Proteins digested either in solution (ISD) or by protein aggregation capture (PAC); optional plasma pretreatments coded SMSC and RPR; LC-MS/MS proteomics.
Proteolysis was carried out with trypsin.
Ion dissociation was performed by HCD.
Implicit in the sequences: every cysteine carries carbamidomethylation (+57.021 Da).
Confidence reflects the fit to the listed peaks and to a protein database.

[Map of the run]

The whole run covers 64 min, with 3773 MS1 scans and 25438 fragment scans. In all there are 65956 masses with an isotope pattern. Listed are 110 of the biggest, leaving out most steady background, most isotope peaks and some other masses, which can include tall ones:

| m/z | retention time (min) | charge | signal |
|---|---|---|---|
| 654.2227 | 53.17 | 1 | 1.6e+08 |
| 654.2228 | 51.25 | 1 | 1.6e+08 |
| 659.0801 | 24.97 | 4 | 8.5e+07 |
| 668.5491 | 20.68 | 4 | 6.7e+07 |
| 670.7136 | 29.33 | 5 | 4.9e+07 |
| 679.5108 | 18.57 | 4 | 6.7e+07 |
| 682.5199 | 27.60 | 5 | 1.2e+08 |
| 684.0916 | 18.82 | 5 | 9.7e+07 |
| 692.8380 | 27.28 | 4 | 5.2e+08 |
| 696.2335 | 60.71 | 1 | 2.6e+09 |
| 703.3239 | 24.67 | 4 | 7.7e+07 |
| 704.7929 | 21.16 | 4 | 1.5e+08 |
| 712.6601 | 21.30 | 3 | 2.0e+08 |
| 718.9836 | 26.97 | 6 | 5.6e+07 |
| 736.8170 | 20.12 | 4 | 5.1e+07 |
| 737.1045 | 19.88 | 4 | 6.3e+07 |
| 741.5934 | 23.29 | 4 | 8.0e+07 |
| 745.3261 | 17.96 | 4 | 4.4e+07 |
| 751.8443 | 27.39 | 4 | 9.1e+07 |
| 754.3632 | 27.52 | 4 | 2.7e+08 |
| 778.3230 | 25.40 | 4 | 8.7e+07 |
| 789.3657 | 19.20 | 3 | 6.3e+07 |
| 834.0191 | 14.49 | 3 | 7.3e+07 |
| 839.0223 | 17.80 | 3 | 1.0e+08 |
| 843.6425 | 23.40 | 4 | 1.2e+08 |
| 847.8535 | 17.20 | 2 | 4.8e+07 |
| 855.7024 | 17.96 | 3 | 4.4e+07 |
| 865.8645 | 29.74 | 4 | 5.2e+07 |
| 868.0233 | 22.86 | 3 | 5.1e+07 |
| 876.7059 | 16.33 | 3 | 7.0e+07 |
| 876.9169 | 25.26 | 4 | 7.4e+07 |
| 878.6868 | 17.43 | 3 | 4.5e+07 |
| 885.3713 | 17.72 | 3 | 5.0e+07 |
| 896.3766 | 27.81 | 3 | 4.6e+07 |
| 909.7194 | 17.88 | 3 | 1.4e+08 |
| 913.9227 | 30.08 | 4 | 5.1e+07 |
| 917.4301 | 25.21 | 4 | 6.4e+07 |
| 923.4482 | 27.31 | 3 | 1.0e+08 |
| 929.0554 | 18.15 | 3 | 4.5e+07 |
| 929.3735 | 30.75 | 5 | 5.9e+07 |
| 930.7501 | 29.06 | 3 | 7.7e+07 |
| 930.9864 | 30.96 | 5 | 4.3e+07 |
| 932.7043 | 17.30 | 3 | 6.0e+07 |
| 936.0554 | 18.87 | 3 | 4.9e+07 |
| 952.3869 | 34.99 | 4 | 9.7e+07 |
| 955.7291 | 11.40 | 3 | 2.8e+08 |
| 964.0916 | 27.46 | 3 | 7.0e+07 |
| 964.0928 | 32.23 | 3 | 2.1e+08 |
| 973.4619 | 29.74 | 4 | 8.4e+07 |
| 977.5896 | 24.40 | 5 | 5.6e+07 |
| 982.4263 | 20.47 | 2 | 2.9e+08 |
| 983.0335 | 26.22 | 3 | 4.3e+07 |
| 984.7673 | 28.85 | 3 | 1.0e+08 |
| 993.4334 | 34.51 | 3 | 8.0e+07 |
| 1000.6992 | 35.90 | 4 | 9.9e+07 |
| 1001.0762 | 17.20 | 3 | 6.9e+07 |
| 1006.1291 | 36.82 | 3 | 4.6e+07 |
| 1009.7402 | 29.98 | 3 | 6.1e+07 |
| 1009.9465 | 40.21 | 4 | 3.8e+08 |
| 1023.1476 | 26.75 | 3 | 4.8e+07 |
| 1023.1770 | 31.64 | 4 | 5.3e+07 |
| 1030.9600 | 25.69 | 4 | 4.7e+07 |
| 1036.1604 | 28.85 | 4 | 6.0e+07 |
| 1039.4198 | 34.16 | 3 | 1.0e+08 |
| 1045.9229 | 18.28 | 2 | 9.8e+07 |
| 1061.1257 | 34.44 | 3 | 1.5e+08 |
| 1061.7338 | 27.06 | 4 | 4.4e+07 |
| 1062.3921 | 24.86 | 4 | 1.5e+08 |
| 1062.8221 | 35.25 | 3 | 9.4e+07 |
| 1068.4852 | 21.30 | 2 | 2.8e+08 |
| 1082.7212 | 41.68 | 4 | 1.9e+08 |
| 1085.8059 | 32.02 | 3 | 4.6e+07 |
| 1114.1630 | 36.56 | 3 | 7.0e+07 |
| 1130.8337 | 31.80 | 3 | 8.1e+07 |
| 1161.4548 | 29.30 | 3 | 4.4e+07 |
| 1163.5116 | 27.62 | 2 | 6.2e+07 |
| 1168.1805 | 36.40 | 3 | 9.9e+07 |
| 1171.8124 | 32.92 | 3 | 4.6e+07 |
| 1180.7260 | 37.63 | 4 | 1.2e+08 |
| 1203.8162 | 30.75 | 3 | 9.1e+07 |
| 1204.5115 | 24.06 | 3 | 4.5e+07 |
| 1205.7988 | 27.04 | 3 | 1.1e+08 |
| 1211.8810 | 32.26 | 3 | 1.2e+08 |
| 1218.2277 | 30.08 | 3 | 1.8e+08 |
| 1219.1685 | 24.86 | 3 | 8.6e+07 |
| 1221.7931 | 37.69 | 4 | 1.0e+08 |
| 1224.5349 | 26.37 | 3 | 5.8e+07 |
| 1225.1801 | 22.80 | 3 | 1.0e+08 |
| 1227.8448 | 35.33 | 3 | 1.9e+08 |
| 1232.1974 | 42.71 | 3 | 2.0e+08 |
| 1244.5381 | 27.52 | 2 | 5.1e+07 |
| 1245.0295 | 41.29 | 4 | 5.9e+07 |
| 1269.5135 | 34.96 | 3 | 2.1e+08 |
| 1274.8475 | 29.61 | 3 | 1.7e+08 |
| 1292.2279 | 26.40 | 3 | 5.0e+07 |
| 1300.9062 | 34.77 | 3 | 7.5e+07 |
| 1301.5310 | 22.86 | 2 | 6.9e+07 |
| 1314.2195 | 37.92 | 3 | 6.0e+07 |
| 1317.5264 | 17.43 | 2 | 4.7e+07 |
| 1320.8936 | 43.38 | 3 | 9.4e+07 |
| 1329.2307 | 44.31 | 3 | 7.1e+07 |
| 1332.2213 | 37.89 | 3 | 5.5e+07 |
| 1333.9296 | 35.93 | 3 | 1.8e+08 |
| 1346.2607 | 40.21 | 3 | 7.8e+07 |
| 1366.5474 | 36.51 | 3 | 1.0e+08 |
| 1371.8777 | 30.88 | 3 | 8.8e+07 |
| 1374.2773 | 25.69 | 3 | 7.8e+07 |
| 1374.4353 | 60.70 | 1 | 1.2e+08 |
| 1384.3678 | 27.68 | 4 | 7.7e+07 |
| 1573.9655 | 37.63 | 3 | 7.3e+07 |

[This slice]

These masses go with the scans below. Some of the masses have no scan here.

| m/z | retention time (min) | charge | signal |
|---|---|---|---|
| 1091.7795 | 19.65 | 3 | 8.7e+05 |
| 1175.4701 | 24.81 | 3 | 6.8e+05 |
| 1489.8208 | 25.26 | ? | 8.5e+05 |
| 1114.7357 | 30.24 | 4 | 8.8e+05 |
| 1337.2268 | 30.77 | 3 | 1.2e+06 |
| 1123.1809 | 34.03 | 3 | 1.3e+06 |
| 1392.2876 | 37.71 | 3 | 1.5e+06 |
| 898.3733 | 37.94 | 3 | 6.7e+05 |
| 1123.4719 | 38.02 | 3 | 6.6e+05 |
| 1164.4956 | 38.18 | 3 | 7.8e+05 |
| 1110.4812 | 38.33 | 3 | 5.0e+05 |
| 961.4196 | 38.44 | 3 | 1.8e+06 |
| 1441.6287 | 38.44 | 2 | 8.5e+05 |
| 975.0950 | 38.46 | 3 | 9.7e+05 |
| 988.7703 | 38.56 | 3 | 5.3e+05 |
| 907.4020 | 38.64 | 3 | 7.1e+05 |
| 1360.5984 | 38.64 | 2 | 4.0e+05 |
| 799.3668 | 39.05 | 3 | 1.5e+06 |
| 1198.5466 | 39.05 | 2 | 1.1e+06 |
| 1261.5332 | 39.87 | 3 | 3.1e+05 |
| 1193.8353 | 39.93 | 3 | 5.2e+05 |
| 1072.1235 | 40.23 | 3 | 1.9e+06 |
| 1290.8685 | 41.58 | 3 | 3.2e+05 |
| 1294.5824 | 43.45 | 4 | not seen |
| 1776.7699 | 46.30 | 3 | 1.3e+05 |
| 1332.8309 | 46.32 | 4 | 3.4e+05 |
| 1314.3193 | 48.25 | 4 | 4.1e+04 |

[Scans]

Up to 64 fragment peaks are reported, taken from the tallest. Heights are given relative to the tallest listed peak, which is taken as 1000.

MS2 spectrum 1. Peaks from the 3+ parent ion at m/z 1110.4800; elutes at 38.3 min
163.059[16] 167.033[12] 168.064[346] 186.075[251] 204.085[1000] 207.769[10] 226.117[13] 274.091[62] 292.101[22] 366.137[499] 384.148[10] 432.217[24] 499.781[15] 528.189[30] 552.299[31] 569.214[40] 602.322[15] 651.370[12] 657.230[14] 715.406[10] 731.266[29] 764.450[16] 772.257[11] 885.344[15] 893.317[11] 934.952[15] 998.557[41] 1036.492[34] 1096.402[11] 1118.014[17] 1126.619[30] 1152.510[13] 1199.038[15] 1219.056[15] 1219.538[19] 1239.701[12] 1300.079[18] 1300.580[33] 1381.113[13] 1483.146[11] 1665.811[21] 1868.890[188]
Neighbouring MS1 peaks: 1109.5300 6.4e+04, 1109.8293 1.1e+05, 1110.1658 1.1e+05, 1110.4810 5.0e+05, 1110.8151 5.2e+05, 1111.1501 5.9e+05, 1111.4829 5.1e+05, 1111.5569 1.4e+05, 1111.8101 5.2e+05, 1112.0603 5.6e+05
Matched peaks:
552.299: y4
651.370: y5 +V
764.450: y6 +L
384.148: b4-H2O
772.257: b7-NH3
885.344: b8-NH3
168.064: ox HexNAc-2H2O
186.075: ox HexNAc-H2O
204.085: ox HexNAc
366.137: ox HexHexNAc
528.189: ox Hex2HexNAc
934.952: Y1^2
1036.492: Y2^2
1665.811: Y0
1868.890: Y1
Call: DNATEEEILVYLEK carrying about 1664 Da of N-glycan of unsettled composition - 90%

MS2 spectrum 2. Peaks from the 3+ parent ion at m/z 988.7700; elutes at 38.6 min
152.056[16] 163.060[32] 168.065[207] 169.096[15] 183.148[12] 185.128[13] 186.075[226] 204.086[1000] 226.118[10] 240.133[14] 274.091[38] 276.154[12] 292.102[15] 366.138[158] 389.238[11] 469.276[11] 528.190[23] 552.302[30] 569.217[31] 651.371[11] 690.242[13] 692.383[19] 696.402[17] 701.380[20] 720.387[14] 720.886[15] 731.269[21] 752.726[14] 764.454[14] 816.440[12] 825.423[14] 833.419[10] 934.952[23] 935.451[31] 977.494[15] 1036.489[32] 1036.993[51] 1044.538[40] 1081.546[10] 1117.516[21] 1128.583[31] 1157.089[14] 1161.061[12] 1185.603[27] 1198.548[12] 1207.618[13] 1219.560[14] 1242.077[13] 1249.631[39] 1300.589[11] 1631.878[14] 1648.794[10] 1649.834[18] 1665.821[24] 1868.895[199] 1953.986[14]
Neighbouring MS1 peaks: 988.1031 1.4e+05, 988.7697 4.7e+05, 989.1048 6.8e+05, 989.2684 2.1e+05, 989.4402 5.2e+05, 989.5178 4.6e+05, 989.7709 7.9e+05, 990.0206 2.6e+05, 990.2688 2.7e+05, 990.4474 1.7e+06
Matched peaks:
276.154: y2 +EK
389.238: y3 +L
552.302: y4 +Y
651.371: y5 +V
764.454: y6 +L
168.065: ox HexNAc-2H2O
186.075: ox HexNAc-H2O
204.086: ox HexNAc
366.138: ox HexHexNAc
528.190: ox Hex2HexNAc
833.419: Y0^2
934.952: Y1^2
1036.489: Y2^2
1117.516: Y3^2
1198.548: Y4^2
1665.821: Y0
1868.895: Y1
935.451: Y1^2 iso1
1036.993: Y2^2 iso1
Call: DNATEEEILVYLEK carrying about 1298 Da of N-glycan of unsettled composition - 90%

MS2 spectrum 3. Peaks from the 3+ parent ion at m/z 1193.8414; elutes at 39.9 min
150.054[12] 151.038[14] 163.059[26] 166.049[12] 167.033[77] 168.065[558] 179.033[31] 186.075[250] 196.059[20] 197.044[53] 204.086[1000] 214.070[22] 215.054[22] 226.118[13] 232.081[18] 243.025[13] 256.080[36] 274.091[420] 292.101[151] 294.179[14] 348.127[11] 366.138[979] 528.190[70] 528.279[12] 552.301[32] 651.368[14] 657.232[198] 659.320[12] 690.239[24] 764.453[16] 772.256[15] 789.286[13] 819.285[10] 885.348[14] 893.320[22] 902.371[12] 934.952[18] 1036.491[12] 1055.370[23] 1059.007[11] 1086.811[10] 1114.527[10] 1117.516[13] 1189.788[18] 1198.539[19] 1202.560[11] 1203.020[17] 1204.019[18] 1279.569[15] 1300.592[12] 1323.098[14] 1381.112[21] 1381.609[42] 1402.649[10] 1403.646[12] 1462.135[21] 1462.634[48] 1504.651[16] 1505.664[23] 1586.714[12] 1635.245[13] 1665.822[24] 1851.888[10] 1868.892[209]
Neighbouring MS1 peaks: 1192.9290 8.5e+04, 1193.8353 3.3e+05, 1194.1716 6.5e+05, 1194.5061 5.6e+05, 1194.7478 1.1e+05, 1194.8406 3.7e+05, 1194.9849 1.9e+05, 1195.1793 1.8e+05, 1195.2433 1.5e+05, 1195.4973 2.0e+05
Matched peaks:
552.301: y4
651.368: y5 +V
764.453: y6 +L
789.286: b7
902.371: b8 +I
1114.527: b10 +LV
772.256: b7-NH3
885.348: b8-NH3
168.065: ox HexNAc-2H2O
186.075: ox HexNAc-H2O
204.086: ox HexNAc
274.091: ox NeuAc-H2O
292.101: ox NeuAc
366.138: ox HexHexNAc
528.190: ox Hex2HexNAc
657.232: ox HexHexNAcNeuAc
934.952: Y1^2
1036.491: Y2^2
1117.516: Y3^2
1198.539: Y4^2
1279.569: Y5^2
1665.822: Y0
1868.892: Y1
Call: DN[Glycan:HexNAc4Hex5NeuAc1]ATEEEILVYLEK - 90%

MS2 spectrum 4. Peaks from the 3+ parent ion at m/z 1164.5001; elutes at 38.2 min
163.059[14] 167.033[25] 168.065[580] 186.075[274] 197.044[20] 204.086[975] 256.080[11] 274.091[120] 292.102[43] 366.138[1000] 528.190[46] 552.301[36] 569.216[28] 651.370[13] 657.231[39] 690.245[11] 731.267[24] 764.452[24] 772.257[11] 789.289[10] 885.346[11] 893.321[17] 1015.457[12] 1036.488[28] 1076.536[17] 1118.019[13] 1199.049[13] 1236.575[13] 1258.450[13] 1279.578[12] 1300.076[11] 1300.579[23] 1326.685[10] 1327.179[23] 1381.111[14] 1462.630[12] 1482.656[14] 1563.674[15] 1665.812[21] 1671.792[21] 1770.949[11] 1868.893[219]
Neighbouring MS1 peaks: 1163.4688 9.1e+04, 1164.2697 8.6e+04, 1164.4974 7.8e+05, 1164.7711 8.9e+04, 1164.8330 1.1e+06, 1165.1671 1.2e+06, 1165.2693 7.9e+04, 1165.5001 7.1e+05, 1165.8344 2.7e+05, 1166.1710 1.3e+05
Matched peaks:
552.301: y4
651.370: y5 +V
764.452: y6 +L
789.289: b7
1015.457: b9 +IL
772.257: b7-NH3
885.346: b8-NH3
168.065: ox HexNAc-2H2O
186.075: ox HexNAc-H2O
204.086: ox HexNAc
366.138: ox HexHexNAc
528.190: ox Hex2HexNAc
1036.488: Y2^2
1279.578: Y5^2
1665.812: Y0
1868.893: Y1
Call: DNATEEEILVYLEK with an N-glycan of about 1826 Da, composition not settled - 90%

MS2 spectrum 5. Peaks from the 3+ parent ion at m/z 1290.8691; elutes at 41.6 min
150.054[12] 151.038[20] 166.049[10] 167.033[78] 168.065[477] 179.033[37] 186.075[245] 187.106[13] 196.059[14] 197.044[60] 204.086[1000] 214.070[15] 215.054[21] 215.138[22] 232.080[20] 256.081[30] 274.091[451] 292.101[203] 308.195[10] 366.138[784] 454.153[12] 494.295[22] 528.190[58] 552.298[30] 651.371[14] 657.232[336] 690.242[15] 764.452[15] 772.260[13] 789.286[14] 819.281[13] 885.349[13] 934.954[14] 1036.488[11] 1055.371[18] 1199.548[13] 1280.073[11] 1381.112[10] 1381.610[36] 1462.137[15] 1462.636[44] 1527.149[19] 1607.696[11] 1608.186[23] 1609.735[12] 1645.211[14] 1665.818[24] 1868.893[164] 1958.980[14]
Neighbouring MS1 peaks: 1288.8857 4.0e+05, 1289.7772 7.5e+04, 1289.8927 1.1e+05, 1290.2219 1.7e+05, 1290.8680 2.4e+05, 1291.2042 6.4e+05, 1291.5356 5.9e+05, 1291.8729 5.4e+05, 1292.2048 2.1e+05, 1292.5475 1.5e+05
Matched peaks:
552.298: y4
651.371: y5 +V
764.452: y6 +L
789.286: b7
772.260: b7-NH3
885.349: b8-NH3
168.065: ox HexNAc-2H2O
186.075: ox HexNAc-H2O
204.086: ox HexNAc
274.091: ox NeuAc-H2O
292.101: ox NeuAc
366.138: ox HexHexNAc
528.190: ox Hex2HexNAc
657.232: ox HexHexNAcNeuAc
934.954: Y1^2
1036.488: Y2^2
1665.818: Y0
1868.893: Y1
Call: DN[Glycan:HexNAc4Hex5NeuAc2]ATEEEILVYLEK - 90%

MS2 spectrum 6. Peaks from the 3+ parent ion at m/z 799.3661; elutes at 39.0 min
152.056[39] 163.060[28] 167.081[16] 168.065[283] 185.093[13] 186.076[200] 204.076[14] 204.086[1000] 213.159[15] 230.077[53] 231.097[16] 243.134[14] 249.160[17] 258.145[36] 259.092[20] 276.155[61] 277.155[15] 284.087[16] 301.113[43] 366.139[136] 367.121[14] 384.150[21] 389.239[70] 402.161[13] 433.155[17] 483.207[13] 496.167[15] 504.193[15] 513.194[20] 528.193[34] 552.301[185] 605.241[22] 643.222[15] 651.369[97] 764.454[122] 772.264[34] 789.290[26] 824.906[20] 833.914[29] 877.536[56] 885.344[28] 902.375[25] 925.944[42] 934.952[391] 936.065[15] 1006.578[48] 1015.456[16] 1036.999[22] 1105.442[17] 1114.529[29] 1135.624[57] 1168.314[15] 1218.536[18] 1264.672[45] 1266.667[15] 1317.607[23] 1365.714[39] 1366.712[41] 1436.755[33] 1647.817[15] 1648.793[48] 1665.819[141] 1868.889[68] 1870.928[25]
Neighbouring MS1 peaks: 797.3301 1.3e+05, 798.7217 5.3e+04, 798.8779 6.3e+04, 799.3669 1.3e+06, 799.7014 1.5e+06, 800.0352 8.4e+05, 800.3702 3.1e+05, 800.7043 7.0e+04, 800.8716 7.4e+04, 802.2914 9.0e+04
Matched peaks:
276.155: y2 +EK
389.239: y3 +L
552.301: y4 +Y
651.369: y5 +V
764.454: y6 +L
877.536: y7 +I
1006.578: y8 +E
1135.624: y9 +E
1264.672: y10 +E
1365.714: y11 +T
1436.755: y12 +A
230.077: b2 +DN
301.113: b3 +A
402.161: b4 +T
789.290: b7 +EEE
902.375: b8 +I
1015.456: b9 +L
1114.529: b10 +V
258.145: y2-H2O
284.087: b3-NH3
384.150: b4-H2O
513.194: b5-H2O
643.222: b6-NH3
772.264: b7-NH3
885.344: b8-NH3
168.065: ox HexNAc-2H2O
186.076: ox HexNAc-H2O
204.086: ox HexNAc
366.139: ox HexHexNAc
528.193: ox Hex2HexNAc
934.952: Y1^2
1665.819: Y0
1868.889: Y1
213.159: internal-LV
231.097: internal-TE
243.134: internal-EI
249.160: internal-YL-CO
259.092: internal-EE
277.155: internal-YL
1366.712: y11 iso1
Call: DN[Glycan:HexNAc2Hex2]ATEEEILVYLEK - 90%

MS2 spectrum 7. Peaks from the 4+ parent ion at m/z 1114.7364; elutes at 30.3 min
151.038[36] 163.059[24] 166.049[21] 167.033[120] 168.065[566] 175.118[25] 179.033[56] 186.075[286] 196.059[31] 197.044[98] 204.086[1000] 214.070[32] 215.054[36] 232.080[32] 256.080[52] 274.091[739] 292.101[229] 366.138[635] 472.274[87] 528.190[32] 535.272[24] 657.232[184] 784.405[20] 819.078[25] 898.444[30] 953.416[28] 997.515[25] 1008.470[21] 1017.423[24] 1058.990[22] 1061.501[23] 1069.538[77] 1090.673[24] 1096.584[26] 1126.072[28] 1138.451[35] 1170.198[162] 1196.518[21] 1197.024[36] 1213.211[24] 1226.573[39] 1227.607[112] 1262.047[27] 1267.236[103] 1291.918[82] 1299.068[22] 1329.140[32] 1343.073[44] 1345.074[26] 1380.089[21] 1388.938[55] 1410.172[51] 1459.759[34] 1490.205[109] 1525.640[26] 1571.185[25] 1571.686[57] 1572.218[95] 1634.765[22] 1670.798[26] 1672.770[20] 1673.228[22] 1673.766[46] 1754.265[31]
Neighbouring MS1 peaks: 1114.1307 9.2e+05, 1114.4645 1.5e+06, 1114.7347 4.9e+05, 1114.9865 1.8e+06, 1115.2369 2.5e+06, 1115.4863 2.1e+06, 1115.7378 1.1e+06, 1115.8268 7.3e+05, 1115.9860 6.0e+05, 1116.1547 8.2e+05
Matched peaks:
175.118: y1 +R
784.405: y7
898.444: y8 +N
997.515: y9 +V
1096.584: y10 +V
1459.759: y13 +SYI
168.065: ox HexNAc-2H2O
186.075: ox HexNAc-H2O
204.086: ox HexNAc
274.091: ox NeuAc-H2O
292.101: ox NeuAc
366.138: ox HexHexNAc
528.190: ox Hex2HexNAc
657.232: ox HexHexNAcNeuAc
1126.072: Y0^2
1227.607: Y1^2
1329.140: Y2^2
1410.172: Y3^2
1572.218: Y5^2
Call: KEGYSN[Glycan:HexNAc4Hex5NeuAc2]ISYIVVNHQGISSR - 90%

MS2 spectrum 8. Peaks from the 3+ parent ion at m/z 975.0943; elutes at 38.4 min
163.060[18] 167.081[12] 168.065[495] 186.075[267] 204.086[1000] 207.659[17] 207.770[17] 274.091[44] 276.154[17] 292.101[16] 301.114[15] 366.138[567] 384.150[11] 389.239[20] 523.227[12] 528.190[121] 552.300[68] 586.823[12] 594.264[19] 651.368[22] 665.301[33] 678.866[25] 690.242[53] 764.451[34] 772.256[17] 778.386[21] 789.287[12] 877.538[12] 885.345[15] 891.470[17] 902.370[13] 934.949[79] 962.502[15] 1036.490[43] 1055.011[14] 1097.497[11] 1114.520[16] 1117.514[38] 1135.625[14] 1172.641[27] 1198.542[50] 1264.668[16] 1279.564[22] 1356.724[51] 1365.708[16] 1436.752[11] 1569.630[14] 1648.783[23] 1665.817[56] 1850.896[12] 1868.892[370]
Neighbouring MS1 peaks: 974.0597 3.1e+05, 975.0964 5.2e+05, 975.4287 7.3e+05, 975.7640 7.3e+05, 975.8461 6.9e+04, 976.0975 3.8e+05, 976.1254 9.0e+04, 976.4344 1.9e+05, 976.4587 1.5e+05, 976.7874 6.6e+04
Matched peaks:
276.154: y2 +EK
389.239: y3 +L
552.300: y4 +Y
651.368: y5 +V
764.451: y6 +L
877.538: y7 +I
1135.625: y9 +EE
1264.668: y10 +E
1365.708: y11 +T
1436.752: y12 +A
301.114: b3 +DNA
789.287: b7
902.370: b8 +I
1114.520: b10 +LV
384.150: b4-H2O
772.256: b7-NH3
885.345: b8-NH3
1097.497: b10-NH3
168.065: ox HexNAc-2H2O
186.075: ox HexNAc-H2O
204.086: ox HexNAc
366.138: ox HexHexNAc
528.190: ox Hex2HexNAc
934.949: Y1^2
1036.490: Y2^2
1117.514: Y3^2
1198.542: Y4^2
1279.564: Y5^2
1665.817: Y0
1868.892: Y1
Call: DNATEEEILVYLEK plus an N-glycan near 1257 Da; its composition is open - 90%

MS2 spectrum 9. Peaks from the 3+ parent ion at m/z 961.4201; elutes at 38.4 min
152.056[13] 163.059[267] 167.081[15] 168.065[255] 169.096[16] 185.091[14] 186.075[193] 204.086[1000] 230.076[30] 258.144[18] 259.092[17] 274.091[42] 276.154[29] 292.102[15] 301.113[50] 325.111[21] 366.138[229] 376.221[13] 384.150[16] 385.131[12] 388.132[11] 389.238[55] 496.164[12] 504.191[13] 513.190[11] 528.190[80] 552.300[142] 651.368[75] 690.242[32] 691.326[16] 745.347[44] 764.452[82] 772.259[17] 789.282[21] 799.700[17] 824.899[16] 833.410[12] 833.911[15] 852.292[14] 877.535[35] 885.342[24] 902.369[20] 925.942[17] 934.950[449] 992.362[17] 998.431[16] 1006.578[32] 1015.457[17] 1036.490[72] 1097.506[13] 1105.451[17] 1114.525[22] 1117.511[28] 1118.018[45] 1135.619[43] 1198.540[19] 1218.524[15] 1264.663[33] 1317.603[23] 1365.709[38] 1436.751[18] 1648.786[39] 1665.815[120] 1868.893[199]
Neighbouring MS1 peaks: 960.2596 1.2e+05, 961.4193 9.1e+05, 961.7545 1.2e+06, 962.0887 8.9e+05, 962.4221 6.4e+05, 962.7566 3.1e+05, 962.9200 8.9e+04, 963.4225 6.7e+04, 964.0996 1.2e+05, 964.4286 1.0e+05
Matched peaks:
276.154: y2 +EK
389.238: y3 +L
552.300: y4 +Y
651.368: y5 +V
764.452: y6 +L
877.535: y7 +I
1006.578: y8 +E
1135.619: y9 +E
1264.663: y10 +E
1365.709: y11 +T
1436.751: y12 +A
230.076: b2 +DN
301.113: b3 +A
789.282: b7
902.369: b8 +I
1015.457: b9 +L
1114.525: b10 +V
258.144: y2-H2O
384.150: b4-H2O
385.131: b4-NH3
513.190: b5-H2O
772.259: b7-NH3
885.342: b8-NH3
998.431: b9-NH3
168.065: ox HexNAc-2H2O
186.075: ox HexNAc-H2O
204.086: ox HexNAc
366.138: ox HexHexNAc
528.190: ox Hex2HexNAc
691.326: Y2^3
745.347: Y3^3
833.410: Y0^2
934.950: Y1^2
1036.490: Y2^2
1117.511: Y3^2
1198.540: Y4^2
1665.815: Y0
1868.893: Y1
259.092: internal-EE
376.221: internal-LVY
388.132: internal-EEE
833.911: Y0^2 iso1
1118.018: Y3^2 iso1
Call: DNATEEEILVYLEK with an N-glycan of about 1216 Da, composition not settled - 90%

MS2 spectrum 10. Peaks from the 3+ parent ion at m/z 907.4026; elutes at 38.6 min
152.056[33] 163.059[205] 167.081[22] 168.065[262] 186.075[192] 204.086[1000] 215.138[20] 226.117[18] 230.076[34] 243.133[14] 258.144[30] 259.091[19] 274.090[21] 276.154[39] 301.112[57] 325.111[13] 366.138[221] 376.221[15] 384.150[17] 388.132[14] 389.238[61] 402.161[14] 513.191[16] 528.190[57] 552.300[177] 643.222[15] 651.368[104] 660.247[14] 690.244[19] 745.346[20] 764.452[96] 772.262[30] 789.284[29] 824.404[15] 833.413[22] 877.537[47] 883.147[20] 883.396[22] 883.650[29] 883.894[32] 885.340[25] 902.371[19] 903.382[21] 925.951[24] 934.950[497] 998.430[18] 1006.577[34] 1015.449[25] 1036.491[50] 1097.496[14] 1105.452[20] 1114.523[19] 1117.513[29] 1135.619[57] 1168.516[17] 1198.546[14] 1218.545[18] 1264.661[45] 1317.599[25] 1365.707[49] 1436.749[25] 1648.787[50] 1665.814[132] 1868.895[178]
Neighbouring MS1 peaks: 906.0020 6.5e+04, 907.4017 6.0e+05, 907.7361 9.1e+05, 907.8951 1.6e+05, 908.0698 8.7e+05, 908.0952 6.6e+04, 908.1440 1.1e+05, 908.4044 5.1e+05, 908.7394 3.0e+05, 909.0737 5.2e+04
Matched peaks:
276.154: y2 +EK
389.238: y3 +L
552.300: y4 +Y
651.368: y5 +V
764.452: y6 +L
877.537: y7 +I
1006.577: y8 +E
1135.619: y9 +E
1264.661: y10 +E
1365.707: y11 +T
1436.749: y12 +A
230.076: b2 +DN
301.112: b3 +A
402.161: b4 +T
660.247: b6 +EE
789.284: b7 +E
902.371: b8 +I
1015.449: b9 +L
1114.523: b10 +V
258.144: y2-H2O
384.150: b4-H2O
513.191: b5-H2O
643.222: b6-NH3
772.262: b7-NH3
885.340: b8-NH3
998.430: b9-NH3
1097.496: b10-NH3
168.065: ox HexNAc-2H2O
186.075: ox HexNAc-H2O
204.086: ox HexNAc
366.138: ox HexHexNAc
528.190: ox Hex2HexNAc
745.346: Y3^3
833.413: Y0^2
934.950: Y1^2
1036.491: Y2^2
1117.513: Y3^2
1198.546: Y4^2
1665.814: Y0
1868.895: Y1
215.138: internal-EI-CO
243.133: internal-EI
259.091: internal-EE
376.221: internal-LVY
388.132: internal-EEE
903.382: b8 iso1
Call: DNATEEEILVYLEK, glycosylated (about 1054 Da of glycan, composition uncertain) - 90%

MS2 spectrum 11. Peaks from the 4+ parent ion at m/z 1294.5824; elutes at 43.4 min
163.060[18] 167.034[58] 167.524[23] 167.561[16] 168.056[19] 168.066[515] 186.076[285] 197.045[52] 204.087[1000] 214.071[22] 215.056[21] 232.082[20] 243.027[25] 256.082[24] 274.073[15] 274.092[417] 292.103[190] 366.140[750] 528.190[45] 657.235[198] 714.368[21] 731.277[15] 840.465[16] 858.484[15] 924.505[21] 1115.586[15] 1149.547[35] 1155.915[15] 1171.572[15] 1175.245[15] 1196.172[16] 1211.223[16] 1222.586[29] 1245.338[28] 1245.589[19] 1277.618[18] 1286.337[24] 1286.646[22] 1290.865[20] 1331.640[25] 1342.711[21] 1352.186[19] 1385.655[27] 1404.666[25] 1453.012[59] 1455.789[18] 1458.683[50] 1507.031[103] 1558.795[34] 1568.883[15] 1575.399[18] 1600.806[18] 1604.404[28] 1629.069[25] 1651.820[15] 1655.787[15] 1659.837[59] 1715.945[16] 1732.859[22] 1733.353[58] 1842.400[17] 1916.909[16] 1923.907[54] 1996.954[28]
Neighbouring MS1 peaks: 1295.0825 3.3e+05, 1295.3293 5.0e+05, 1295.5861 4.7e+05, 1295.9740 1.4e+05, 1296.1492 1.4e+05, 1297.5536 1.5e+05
Matched peaks:
858.484: y8
1115.586: y10 +QE
1342.711: y12 +QV
1455.789: y13 +I
1568.883: y14 +I
1715.945: y15 +F
840.465: y8-H2O
1277.618: b22-NH3^2
168.066: ox HexNAc-2H2O
186.076: ox HexNAc-H2O
204.087: ox HexNAc
274.092: ox NeuAc-H2O
292.103: ox NeuAc
366.140: ox HexHexNAc
528.190: ox Hex2HexNAc
657.235: ox HexHexNAcNeuAc
1659.837: Y1^2
1732.859: Y1+Fuc^2
1842.400: Y3^2
1733.353: Y1+Fuc^2 iso1
Call: LN[Glycan:HexNAc4Hex5Fuc1NeuAc1]WTAADQAYEHFIIQVQEANKVEAAR - 90%

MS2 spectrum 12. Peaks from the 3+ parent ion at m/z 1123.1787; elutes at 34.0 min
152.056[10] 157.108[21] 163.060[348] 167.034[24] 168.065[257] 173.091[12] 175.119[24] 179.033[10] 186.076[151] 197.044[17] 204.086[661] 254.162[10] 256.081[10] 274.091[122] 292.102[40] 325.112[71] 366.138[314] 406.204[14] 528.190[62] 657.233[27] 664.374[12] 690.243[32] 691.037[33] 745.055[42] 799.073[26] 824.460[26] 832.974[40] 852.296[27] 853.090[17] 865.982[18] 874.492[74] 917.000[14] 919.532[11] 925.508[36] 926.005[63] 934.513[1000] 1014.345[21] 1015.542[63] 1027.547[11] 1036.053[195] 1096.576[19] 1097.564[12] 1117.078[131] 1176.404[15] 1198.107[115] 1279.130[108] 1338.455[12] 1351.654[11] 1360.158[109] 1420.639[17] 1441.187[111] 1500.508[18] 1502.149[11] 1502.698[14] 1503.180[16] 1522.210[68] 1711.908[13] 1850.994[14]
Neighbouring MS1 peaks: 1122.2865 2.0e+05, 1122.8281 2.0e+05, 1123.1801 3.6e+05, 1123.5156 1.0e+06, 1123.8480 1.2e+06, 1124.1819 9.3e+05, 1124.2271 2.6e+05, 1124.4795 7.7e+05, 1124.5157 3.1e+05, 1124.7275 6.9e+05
Matched peaks:
175.119: y1 +R
406.204: y4 +SGS
254.162: b2 +RP
664.374: b6
919.532: b9 +LAA
157.108: y1-H2O
168.065: ox HexNAc-2H2O
186.076: ox HexNAc-H2O
204.086: ox HexNAc
366.138: ox HexHexNAc
528.190: ox Hex2HexNAc
691.037: Y2^3
745.055: Y3^3
799.073: Y4^3
832.974: Y0^2
853.090: Y5^3
934.513: Y1^2
1036.053: Y2^2
1117.078: Y3^2
1198.107: Y4^2
1279.130: Y5^2
Call: RPPLAELAALNLSGSR carrying about 1703 Da of N-glycan of unsettled composition - 90%

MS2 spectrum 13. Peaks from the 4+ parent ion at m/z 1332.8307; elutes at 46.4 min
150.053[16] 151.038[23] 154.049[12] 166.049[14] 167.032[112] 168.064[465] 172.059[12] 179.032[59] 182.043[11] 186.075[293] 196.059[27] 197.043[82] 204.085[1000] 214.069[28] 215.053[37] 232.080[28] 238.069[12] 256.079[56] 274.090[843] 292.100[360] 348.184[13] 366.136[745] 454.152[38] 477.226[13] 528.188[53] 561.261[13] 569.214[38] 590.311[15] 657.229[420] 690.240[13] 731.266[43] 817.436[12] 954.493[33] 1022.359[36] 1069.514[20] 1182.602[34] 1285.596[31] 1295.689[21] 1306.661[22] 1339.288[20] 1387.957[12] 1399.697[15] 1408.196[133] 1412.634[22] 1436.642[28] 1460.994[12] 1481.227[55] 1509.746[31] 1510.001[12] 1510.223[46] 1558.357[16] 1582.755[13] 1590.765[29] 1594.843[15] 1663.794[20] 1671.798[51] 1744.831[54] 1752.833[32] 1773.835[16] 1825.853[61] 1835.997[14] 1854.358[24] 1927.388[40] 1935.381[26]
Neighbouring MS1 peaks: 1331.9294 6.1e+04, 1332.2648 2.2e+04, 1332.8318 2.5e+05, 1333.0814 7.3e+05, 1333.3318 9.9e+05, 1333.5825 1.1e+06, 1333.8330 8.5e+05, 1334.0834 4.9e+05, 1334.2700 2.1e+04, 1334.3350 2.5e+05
Matched peaks:
348.184: y3 +NSK
477.226: y4 +E
590.311: y5 +L
817.436: y7 +NL
954.493: y8 +H
1069.514: y9 +D
1182.602: y10 +L
1295.689: y11 +I
1594.843: y13 +WL
1835.997: y15 +LQ
561.261: b5
168.064: ox HexNAc-2H2O
186.075: ox HexNAc-H2O
204.085: ox HexNAc
274.090: ox NeuAc-H2O
292.100: ox NeuAc
366.136: ox HexHexNAc
528.188: ox Hex2HexNAc
657.229: ox HexHexNAcNeuAc
1306.661: Y0^2
1408.196: Y1^2
1481.227: Y1+Fuc^2
1509.746: Y2^2
1582.755: Y2+Fuc^2
1590.765: Y3^2
1671.798: Y4^2
1752.833: Y5^2
Call: AFEN[Glycan:HexNAc5Hex6Fuc1NeuAc2]VTDLQWLILDHNLLENSK - 90%

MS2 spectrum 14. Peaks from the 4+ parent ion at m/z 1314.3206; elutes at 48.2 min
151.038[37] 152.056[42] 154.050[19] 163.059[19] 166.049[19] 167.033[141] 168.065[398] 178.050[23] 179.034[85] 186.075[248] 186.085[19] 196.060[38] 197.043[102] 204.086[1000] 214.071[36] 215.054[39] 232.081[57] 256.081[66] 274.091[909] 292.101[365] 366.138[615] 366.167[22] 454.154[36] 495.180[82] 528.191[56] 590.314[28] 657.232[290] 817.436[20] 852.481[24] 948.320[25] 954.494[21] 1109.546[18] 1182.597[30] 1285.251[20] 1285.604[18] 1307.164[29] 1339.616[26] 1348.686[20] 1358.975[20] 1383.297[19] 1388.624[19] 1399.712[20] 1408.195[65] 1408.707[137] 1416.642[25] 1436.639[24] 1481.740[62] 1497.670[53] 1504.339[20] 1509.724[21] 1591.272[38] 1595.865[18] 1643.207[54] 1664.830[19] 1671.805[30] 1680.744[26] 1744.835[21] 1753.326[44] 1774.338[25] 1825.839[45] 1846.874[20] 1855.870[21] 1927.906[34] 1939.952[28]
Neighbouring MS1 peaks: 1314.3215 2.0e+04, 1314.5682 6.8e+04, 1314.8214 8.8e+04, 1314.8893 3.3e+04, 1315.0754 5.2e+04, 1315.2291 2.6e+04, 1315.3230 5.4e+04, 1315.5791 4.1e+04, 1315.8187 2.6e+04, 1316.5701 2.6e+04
Matched peaks: none
Call: unassigned

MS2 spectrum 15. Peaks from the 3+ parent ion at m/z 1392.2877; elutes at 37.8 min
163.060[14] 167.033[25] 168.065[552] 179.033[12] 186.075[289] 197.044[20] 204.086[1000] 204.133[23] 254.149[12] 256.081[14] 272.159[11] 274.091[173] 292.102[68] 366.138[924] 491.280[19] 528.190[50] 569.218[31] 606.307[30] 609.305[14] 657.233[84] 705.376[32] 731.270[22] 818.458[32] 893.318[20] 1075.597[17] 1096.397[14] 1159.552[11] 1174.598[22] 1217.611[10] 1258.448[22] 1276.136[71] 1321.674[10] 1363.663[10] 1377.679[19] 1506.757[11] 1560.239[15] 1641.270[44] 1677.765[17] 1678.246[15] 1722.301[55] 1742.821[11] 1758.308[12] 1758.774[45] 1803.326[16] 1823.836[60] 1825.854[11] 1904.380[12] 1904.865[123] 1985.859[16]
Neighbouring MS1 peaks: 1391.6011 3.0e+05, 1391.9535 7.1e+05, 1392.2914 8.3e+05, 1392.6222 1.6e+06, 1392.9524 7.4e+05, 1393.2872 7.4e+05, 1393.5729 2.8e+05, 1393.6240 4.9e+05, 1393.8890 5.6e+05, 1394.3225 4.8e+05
Matched peaks:
204.133: y2 +GK
491.280: y5 +STV
606.307: y6 +D
705.376: y7 +V
818.458: y8 +I
1075.597: y11 +GTV
1506.757: y14 +WMN
272.159: b3 +GLT
1159.552: b10
254.149: b3-H2O
168.065: ox HexNAc-2H2O
186.075: ox HexNAc-H2O
204.086: ox HexNAc
366.138: ox HexHexNAc
528.190: ox Hex2HexNAc
1174.598: Y0^2
1276.136: Y1^2
1377.679: Y2^2
Call: GLTLQNSQWMNGTVIVDSTVGK plus an N-glycan near 1826 Da; its composition is open, taking the precursor as the M+1 isotope peak - 90%

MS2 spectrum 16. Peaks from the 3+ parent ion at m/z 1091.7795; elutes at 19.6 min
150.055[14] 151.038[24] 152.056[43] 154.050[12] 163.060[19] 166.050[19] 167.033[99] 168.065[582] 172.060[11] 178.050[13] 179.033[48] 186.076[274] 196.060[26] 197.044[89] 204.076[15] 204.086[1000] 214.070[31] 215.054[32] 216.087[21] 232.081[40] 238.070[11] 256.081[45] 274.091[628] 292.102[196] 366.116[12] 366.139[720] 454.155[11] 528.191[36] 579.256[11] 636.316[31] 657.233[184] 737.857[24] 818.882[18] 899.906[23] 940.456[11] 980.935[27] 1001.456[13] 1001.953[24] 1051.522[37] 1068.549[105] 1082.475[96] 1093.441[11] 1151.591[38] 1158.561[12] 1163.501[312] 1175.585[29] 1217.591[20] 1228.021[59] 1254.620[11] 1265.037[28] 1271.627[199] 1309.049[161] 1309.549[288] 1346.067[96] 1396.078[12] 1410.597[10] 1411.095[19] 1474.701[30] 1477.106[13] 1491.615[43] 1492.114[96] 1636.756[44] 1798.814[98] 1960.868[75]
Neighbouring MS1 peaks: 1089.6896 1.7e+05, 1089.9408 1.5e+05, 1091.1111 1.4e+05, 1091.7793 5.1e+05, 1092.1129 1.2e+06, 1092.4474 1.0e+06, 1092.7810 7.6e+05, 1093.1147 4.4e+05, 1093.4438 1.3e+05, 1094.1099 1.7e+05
Matched peaks:
579.256: y5
940.456: y8 +TLF
168.065: ox HexNAc-2H2O
186.076: ox HexNAc-H2O
204.086: ox HexNAc
274.091: ox NeuAc-H2O
292.102: ox NeuAc
366.139: ox HexHexNAc
528.191: ox Hex2HexNAc
636.316: Y1^2
657.233: ox HexHexNAcNeuAc
737.857: Y2^2
818.882: Y3^2
899.906: Y4^2
980.935: Y5^2
1068.549: Y0
1271.627: Y1
1474.701: Y2
1636.756: Y3
1798.814: Y4
1960.868: Y5
Call: KTLFCN[Glycan:HexNAc4Hex5NeuAc2]ASK - 90%

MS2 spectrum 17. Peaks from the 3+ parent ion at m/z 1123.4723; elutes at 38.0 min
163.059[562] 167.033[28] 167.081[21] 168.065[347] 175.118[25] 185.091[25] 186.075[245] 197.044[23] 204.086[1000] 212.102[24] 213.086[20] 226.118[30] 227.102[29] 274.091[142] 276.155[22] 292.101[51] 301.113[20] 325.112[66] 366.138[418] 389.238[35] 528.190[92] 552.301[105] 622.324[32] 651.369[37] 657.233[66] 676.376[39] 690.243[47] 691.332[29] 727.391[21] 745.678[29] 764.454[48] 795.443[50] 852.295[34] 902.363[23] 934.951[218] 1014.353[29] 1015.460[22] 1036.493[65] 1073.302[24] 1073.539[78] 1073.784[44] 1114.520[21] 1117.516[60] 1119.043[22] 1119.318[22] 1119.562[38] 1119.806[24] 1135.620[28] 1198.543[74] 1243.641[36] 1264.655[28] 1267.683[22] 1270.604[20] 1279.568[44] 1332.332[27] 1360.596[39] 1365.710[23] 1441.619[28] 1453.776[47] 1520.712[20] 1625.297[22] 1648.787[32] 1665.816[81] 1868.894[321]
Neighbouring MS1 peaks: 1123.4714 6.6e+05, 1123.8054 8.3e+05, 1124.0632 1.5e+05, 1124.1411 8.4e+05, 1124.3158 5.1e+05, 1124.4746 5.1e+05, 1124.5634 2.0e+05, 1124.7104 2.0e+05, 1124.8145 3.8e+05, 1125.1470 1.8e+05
Matched peaks:
276.155: y2 +EK
389.238: y3 +L
552.301: y4 +Y
651.369: y5 +V
764.454: y6 +L
1135.620: y9 +EEI
1264.655: y10 +E
1365.710: y11 +T
301.113: b3 +DNA
902.363: b8
1015.460: b9 +L
1114.520: b10 +V
168.065: ox HexNAc-2H2O
186.075: ox HexNAc-H2O
204.086: ox HexNAc
366.138: ox HexHexNAc
528.190: ox Hex2HexNAc
691.332: Y2^3
934.951: Y1^2
1036.493: Y2^2
1117.516: Y3^2
1198.543: Y4^2
1279.568: Y5^2
1665.816: Y0
1868.894: Y1
Call: DNATEEEILVYLEK plus an N-glycan near 1703 Da; its composition is open - 90%

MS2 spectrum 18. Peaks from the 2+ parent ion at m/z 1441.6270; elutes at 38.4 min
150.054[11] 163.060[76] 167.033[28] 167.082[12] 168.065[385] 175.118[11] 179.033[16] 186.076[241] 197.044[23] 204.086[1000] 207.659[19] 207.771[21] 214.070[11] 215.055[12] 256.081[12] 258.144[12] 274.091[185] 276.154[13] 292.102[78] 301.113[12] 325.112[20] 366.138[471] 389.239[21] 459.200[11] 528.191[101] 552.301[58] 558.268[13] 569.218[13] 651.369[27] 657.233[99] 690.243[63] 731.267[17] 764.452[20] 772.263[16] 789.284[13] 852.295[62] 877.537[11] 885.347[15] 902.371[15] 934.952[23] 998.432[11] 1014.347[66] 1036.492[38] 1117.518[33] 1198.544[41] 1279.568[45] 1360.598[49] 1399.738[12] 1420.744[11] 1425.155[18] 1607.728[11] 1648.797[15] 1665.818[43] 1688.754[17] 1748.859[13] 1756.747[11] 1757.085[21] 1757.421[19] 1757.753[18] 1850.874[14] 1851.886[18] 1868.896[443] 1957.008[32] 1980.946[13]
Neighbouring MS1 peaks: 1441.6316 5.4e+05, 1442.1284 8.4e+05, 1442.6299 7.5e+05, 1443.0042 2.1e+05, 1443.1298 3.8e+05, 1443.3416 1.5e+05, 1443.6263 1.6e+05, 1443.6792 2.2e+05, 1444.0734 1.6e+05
Matched peaks:
276.154: y2 +EK
389.239: y3 +L
552.301: y4 +Y
651.369: y5 +V
764.452: y6 +L
877.537: y7 +I
301.113: b3 +DNA
789.284: b7
902.371: b8 +I
258.144: y2-H2O
772.263: b7-NH3
885.347: b8-NH3
998.432: b9-NH3
168.065: ox HexNAc-2H2O
186.076: ox HexNAc-H2O
204.086: ox HexNAc
366.138: ox HexHexNAc
528.191: ox Hex2HexNAc
934.952: Y1^2
1036.492: Y2^2
1117.518: Y3^2
1198.544: Y4^2
1279.568: Y5^2
1665.818: Y0
1868.896: Y1
Call: DNATEEEILVYLEK, glycosylated (about 1216 Da of glycan, composition uncertain) - 90%

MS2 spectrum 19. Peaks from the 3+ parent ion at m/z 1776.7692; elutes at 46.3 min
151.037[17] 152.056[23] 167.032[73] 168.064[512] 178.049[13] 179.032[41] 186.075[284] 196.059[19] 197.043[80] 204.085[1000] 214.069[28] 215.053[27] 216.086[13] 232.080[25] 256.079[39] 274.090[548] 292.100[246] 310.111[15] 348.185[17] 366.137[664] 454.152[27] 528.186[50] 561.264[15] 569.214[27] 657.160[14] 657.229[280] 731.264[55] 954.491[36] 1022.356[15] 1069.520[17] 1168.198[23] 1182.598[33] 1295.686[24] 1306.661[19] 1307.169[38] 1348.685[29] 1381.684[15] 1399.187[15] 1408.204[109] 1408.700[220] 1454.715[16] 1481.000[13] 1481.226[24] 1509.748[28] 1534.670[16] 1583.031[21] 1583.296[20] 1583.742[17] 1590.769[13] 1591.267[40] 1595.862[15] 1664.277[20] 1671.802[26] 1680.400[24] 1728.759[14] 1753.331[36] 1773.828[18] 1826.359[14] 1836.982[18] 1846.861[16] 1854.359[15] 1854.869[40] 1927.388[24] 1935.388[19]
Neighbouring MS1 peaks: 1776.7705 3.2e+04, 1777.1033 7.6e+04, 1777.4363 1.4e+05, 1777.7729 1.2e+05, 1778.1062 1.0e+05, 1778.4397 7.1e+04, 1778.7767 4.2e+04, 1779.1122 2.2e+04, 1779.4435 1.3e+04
Matched peaks:
348.185: y3 +NSK
954.491: y8
1069.520: y9 +D
1182.598: y10 +L
1295.686: y11 +I
561.264: b5
168.064: ox HexNAc-2H2O
186.075: ox HexNAc-H2O
204.085: ox HexNAc
274.090: ox NeuAc-H2O
292.100: ox NeuAc
366.137: ox HexHexNAc
528.186: ox Hex2HexNAc
657.229: ox HexHexNAcNeuAc
1306.661: Y0^2
1408.204: Y1^2
1481.226: Y1+Fuc^2
1509.748: Y2^2
1590.769: Y3^2
1671.802: Y4^2
1307.169: Y0^2 iso1
1408.700: Y1^2 iso1
1591.267: Y3^2 iso1
Call: AFEN[Glycan:HexNAc5Hex6Fuc1NeuAc2]VTDLQWLILDHNLLENSK - 90%

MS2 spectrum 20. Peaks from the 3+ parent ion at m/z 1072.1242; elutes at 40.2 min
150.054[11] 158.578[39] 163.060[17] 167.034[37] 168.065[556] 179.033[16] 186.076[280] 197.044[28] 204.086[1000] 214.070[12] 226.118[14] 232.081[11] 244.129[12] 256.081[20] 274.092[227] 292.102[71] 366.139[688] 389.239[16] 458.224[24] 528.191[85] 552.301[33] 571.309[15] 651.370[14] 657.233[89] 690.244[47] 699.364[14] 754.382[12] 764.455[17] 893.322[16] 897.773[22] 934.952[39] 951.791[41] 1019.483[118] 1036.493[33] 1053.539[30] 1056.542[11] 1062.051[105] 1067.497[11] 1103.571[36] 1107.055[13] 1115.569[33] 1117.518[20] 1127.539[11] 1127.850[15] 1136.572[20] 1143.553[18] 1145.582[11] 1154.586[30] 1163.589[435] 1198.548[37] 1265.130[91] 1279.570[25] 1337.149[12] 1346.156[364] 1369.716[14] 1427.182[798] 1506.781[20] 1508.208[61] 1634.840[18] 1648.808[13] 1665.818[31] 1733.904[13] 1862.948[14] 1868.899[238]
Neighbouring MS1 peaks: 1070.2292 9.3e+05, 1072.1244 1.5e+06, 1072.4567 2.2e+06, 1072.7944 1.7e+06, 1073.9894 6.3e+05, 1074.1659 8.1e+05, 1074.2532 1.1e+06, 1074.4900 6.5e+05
Matched peaks:
389.239: y3 +LEK
552.301: y4 +Y
651.370: y5 +V
764.455: y6 +L
168.065: ox HexNAc-2H2O
186.076: ox HexNAc-H2O
204.086: ox HexNAc
274.092: ox NeuAc-H2O
292.102: ox NeuAc
366.139: ox HexHexNAc
528.191: ox Hex2HexNAc
657.233: ox HexHexNAcNeuAc
934.952: Y1^2
1036.493: Y2^2
1117.518: Y3^2
1198.548: Y4^2
1279.570: Y5^2
1665.818: Y0
1868.899: Y1
Call: DN[Glycan:HexNAc3Hex4NeuAc1]ATEEEILVYLEK - 90%

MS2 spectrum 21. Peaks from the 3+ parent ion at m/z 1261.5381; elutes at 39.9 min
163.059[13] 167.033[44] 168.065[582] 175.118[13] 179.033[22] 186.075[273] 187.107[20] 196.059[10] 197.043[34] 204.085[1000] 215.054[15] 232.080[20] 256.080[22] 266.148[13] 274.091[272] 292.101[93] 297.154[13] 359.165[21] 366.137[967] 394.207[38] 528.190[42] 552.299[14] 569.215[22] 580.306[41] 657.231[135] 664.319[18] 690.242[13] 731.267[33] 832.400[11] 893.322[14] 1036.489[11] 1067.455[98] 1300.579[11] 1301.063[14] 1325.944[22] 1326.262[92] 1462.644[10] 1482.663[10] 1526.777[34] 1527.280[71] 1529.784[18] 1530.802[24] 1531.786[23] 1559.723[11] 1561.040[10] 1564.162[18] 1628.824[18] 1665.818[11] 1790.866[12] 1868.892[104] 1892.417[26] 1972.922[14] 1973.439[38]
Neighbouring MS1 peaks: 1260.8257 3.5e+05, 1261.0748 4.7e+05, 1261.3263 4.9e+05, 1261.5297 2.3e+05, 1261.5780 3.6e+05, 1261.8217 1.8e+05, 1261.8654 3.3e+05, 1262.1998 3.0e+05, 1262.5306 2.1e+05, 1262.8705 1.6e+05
Matched peaks: none
Call: unknown

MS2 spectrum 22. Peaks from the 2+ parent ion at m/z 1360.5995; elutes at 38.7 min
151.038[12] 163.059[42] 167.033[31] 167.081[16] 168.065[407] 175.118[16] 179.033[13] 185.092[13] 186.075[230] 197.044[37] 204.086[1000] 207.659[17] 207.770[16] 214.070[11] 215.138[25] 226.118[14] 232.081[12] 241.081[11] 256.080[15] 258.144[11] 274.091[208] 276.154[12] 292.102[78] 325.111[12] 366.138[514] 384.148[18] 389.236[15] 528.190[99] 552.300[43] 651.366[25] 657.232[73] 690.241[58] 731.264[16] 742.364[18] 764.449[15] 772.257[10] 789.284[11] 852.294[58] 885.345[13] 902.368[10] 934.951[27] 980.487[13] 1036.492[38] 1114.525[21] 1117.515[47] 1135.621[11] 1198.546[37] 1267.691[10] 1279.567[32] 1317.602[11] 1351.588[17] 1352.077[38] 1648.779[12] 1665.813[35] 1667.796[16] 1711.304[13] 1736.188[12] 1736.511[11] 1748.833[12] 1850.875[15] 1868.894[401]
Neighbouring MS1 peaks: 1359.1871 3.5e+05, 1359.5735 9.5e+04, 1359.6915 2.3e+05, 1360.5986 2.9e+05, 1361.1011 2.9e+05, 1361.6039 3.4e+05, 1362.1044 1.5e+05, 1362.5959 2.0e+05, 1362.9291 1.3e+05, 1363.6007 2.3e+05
Matched peaks:
276.154: y2 +EK
389.236: y3 +L
552.300: y4 +Y
651.366: y5 +V
764.449: y6 +L
1135.621: y9 +EEI
789.284: b7
902.368: b8 +I
1114.525: b10 +LV
258.144: y2-H2O
384.148: b4-H2O
772.257: b7-NH3
885.345: b8-NH3
168.065: ox HexNAc-2H2O
186.075: ox HexNAc-H2O
204.086: ox HexNAc
366.138: ox HexHexNAc
528.190: ox Hex2HexNAc
934.951: Y1^2
1036.492: Y2^2
1117.515: Y3^2
1198.546: Y4^2
1279.567: Y5^2
1665.813: Y0
1868.894: Y1
Call: DNATEEEILVYLEK with an N-glycan of about 1054 Da, composition not settled - 90%

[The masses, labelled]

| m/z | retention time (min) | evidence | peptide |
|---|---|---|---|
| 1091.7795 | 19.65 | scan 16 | KTLFCN[Glycan:HexNAc4Hex5NeuAc2]ASK |
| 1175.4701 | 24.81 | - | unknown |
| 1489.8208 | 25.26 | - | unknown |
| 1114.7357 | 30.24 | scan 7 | KEGYSN[Glycan:HexNAc4Hex5NeuAc2]ISYIVVNHQGISSR |
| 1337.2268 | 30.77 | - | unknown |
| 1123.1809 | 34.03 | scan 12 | RPPLAELAALNLSGSR plus an N-glycan near 1703 Da; its composition is open |
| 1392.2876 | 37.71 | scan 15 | GLTLQNSQWMNGTVIVDSTVGK plus an N-glycan near 1826 Da; its composition is open, taking the precursor as the M+1 isotope peak |
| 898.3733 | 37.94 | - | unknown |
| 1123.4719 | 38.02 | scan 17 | DNATEEEILVYLEK carrying about 1703 Da of N-glycan of unsettled composition |
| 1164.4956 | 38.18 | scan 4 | DNATEEEILVYLEK with an N-glycan of about 1826 Da, composition not settled |
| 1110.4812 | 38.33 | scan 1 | DNATEEEILVYLEK carrying about 1664 Da of N-glycan of unsettled composition |
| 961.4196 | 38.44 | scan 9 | DNATEEEILVYLEK plus an N-glycan near 1216 Da; its composition is open |
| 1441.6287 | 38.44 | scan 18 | DNATEEEILVYLEK, glycosylated (about 1216 Da of glycan, composition uncertain) |
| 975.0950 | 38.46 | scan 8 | DNATEEEILVYLEK plus an N-glycan near 1257 Da; its composition is open |
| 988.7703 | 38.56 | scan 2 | DNATEEEILVYLEK carrying about 1298 Da of N-glycan of unsettled composition |
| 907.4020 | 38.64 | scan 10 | DNATEEEILVYLEK, glycosylated (about 1054 Da of glycan, composition uncertain) |
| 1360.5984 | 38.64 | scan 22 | DNATEEEILVYLEK plus an N-glycan near 1054 Da; its composition is open |
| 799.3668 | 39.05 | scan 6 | DN[Glycan:HexNAc2Hex2]ATEEEILVYLEK |
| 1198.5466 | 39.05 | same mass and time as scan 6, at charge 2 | DN[Glycan:HexNAc2Hex2]ATEEEILVYLEK |
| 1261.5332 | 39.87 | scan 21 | unknown |
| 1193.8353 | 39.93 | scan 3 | DN[Glycan:HexNAc4Hex5NeuAc1]ATEEEILVYLEK |
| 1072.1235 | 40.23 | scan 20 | DN[Glycan:HexNAc3Hex4NeuAc1]ATEEEILVYLEK |
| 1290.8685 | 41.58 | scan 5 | DN[Glycan:HexNAc4Hex5NeuAc2]ATEEEILVYLEK |
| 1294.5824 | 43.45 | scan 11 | LN[Glycan:HexNAc4Hex5Fuc1NeuAc1]WTAADQAYEHFIIQVQEANKVEAAR |
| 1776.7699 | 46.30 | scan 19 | AFEN[Glycan:HexNAc5Hex6Fuc1NeuAc2]VTDLQWLILDHNLLENSK |
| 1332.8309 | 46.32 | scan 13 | AFEN[Glycan:HexNAc5Hex6Fuc1NeuAc2]VTDLQWLILDHNLLENSK |
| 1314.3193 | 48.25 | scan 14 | unknown |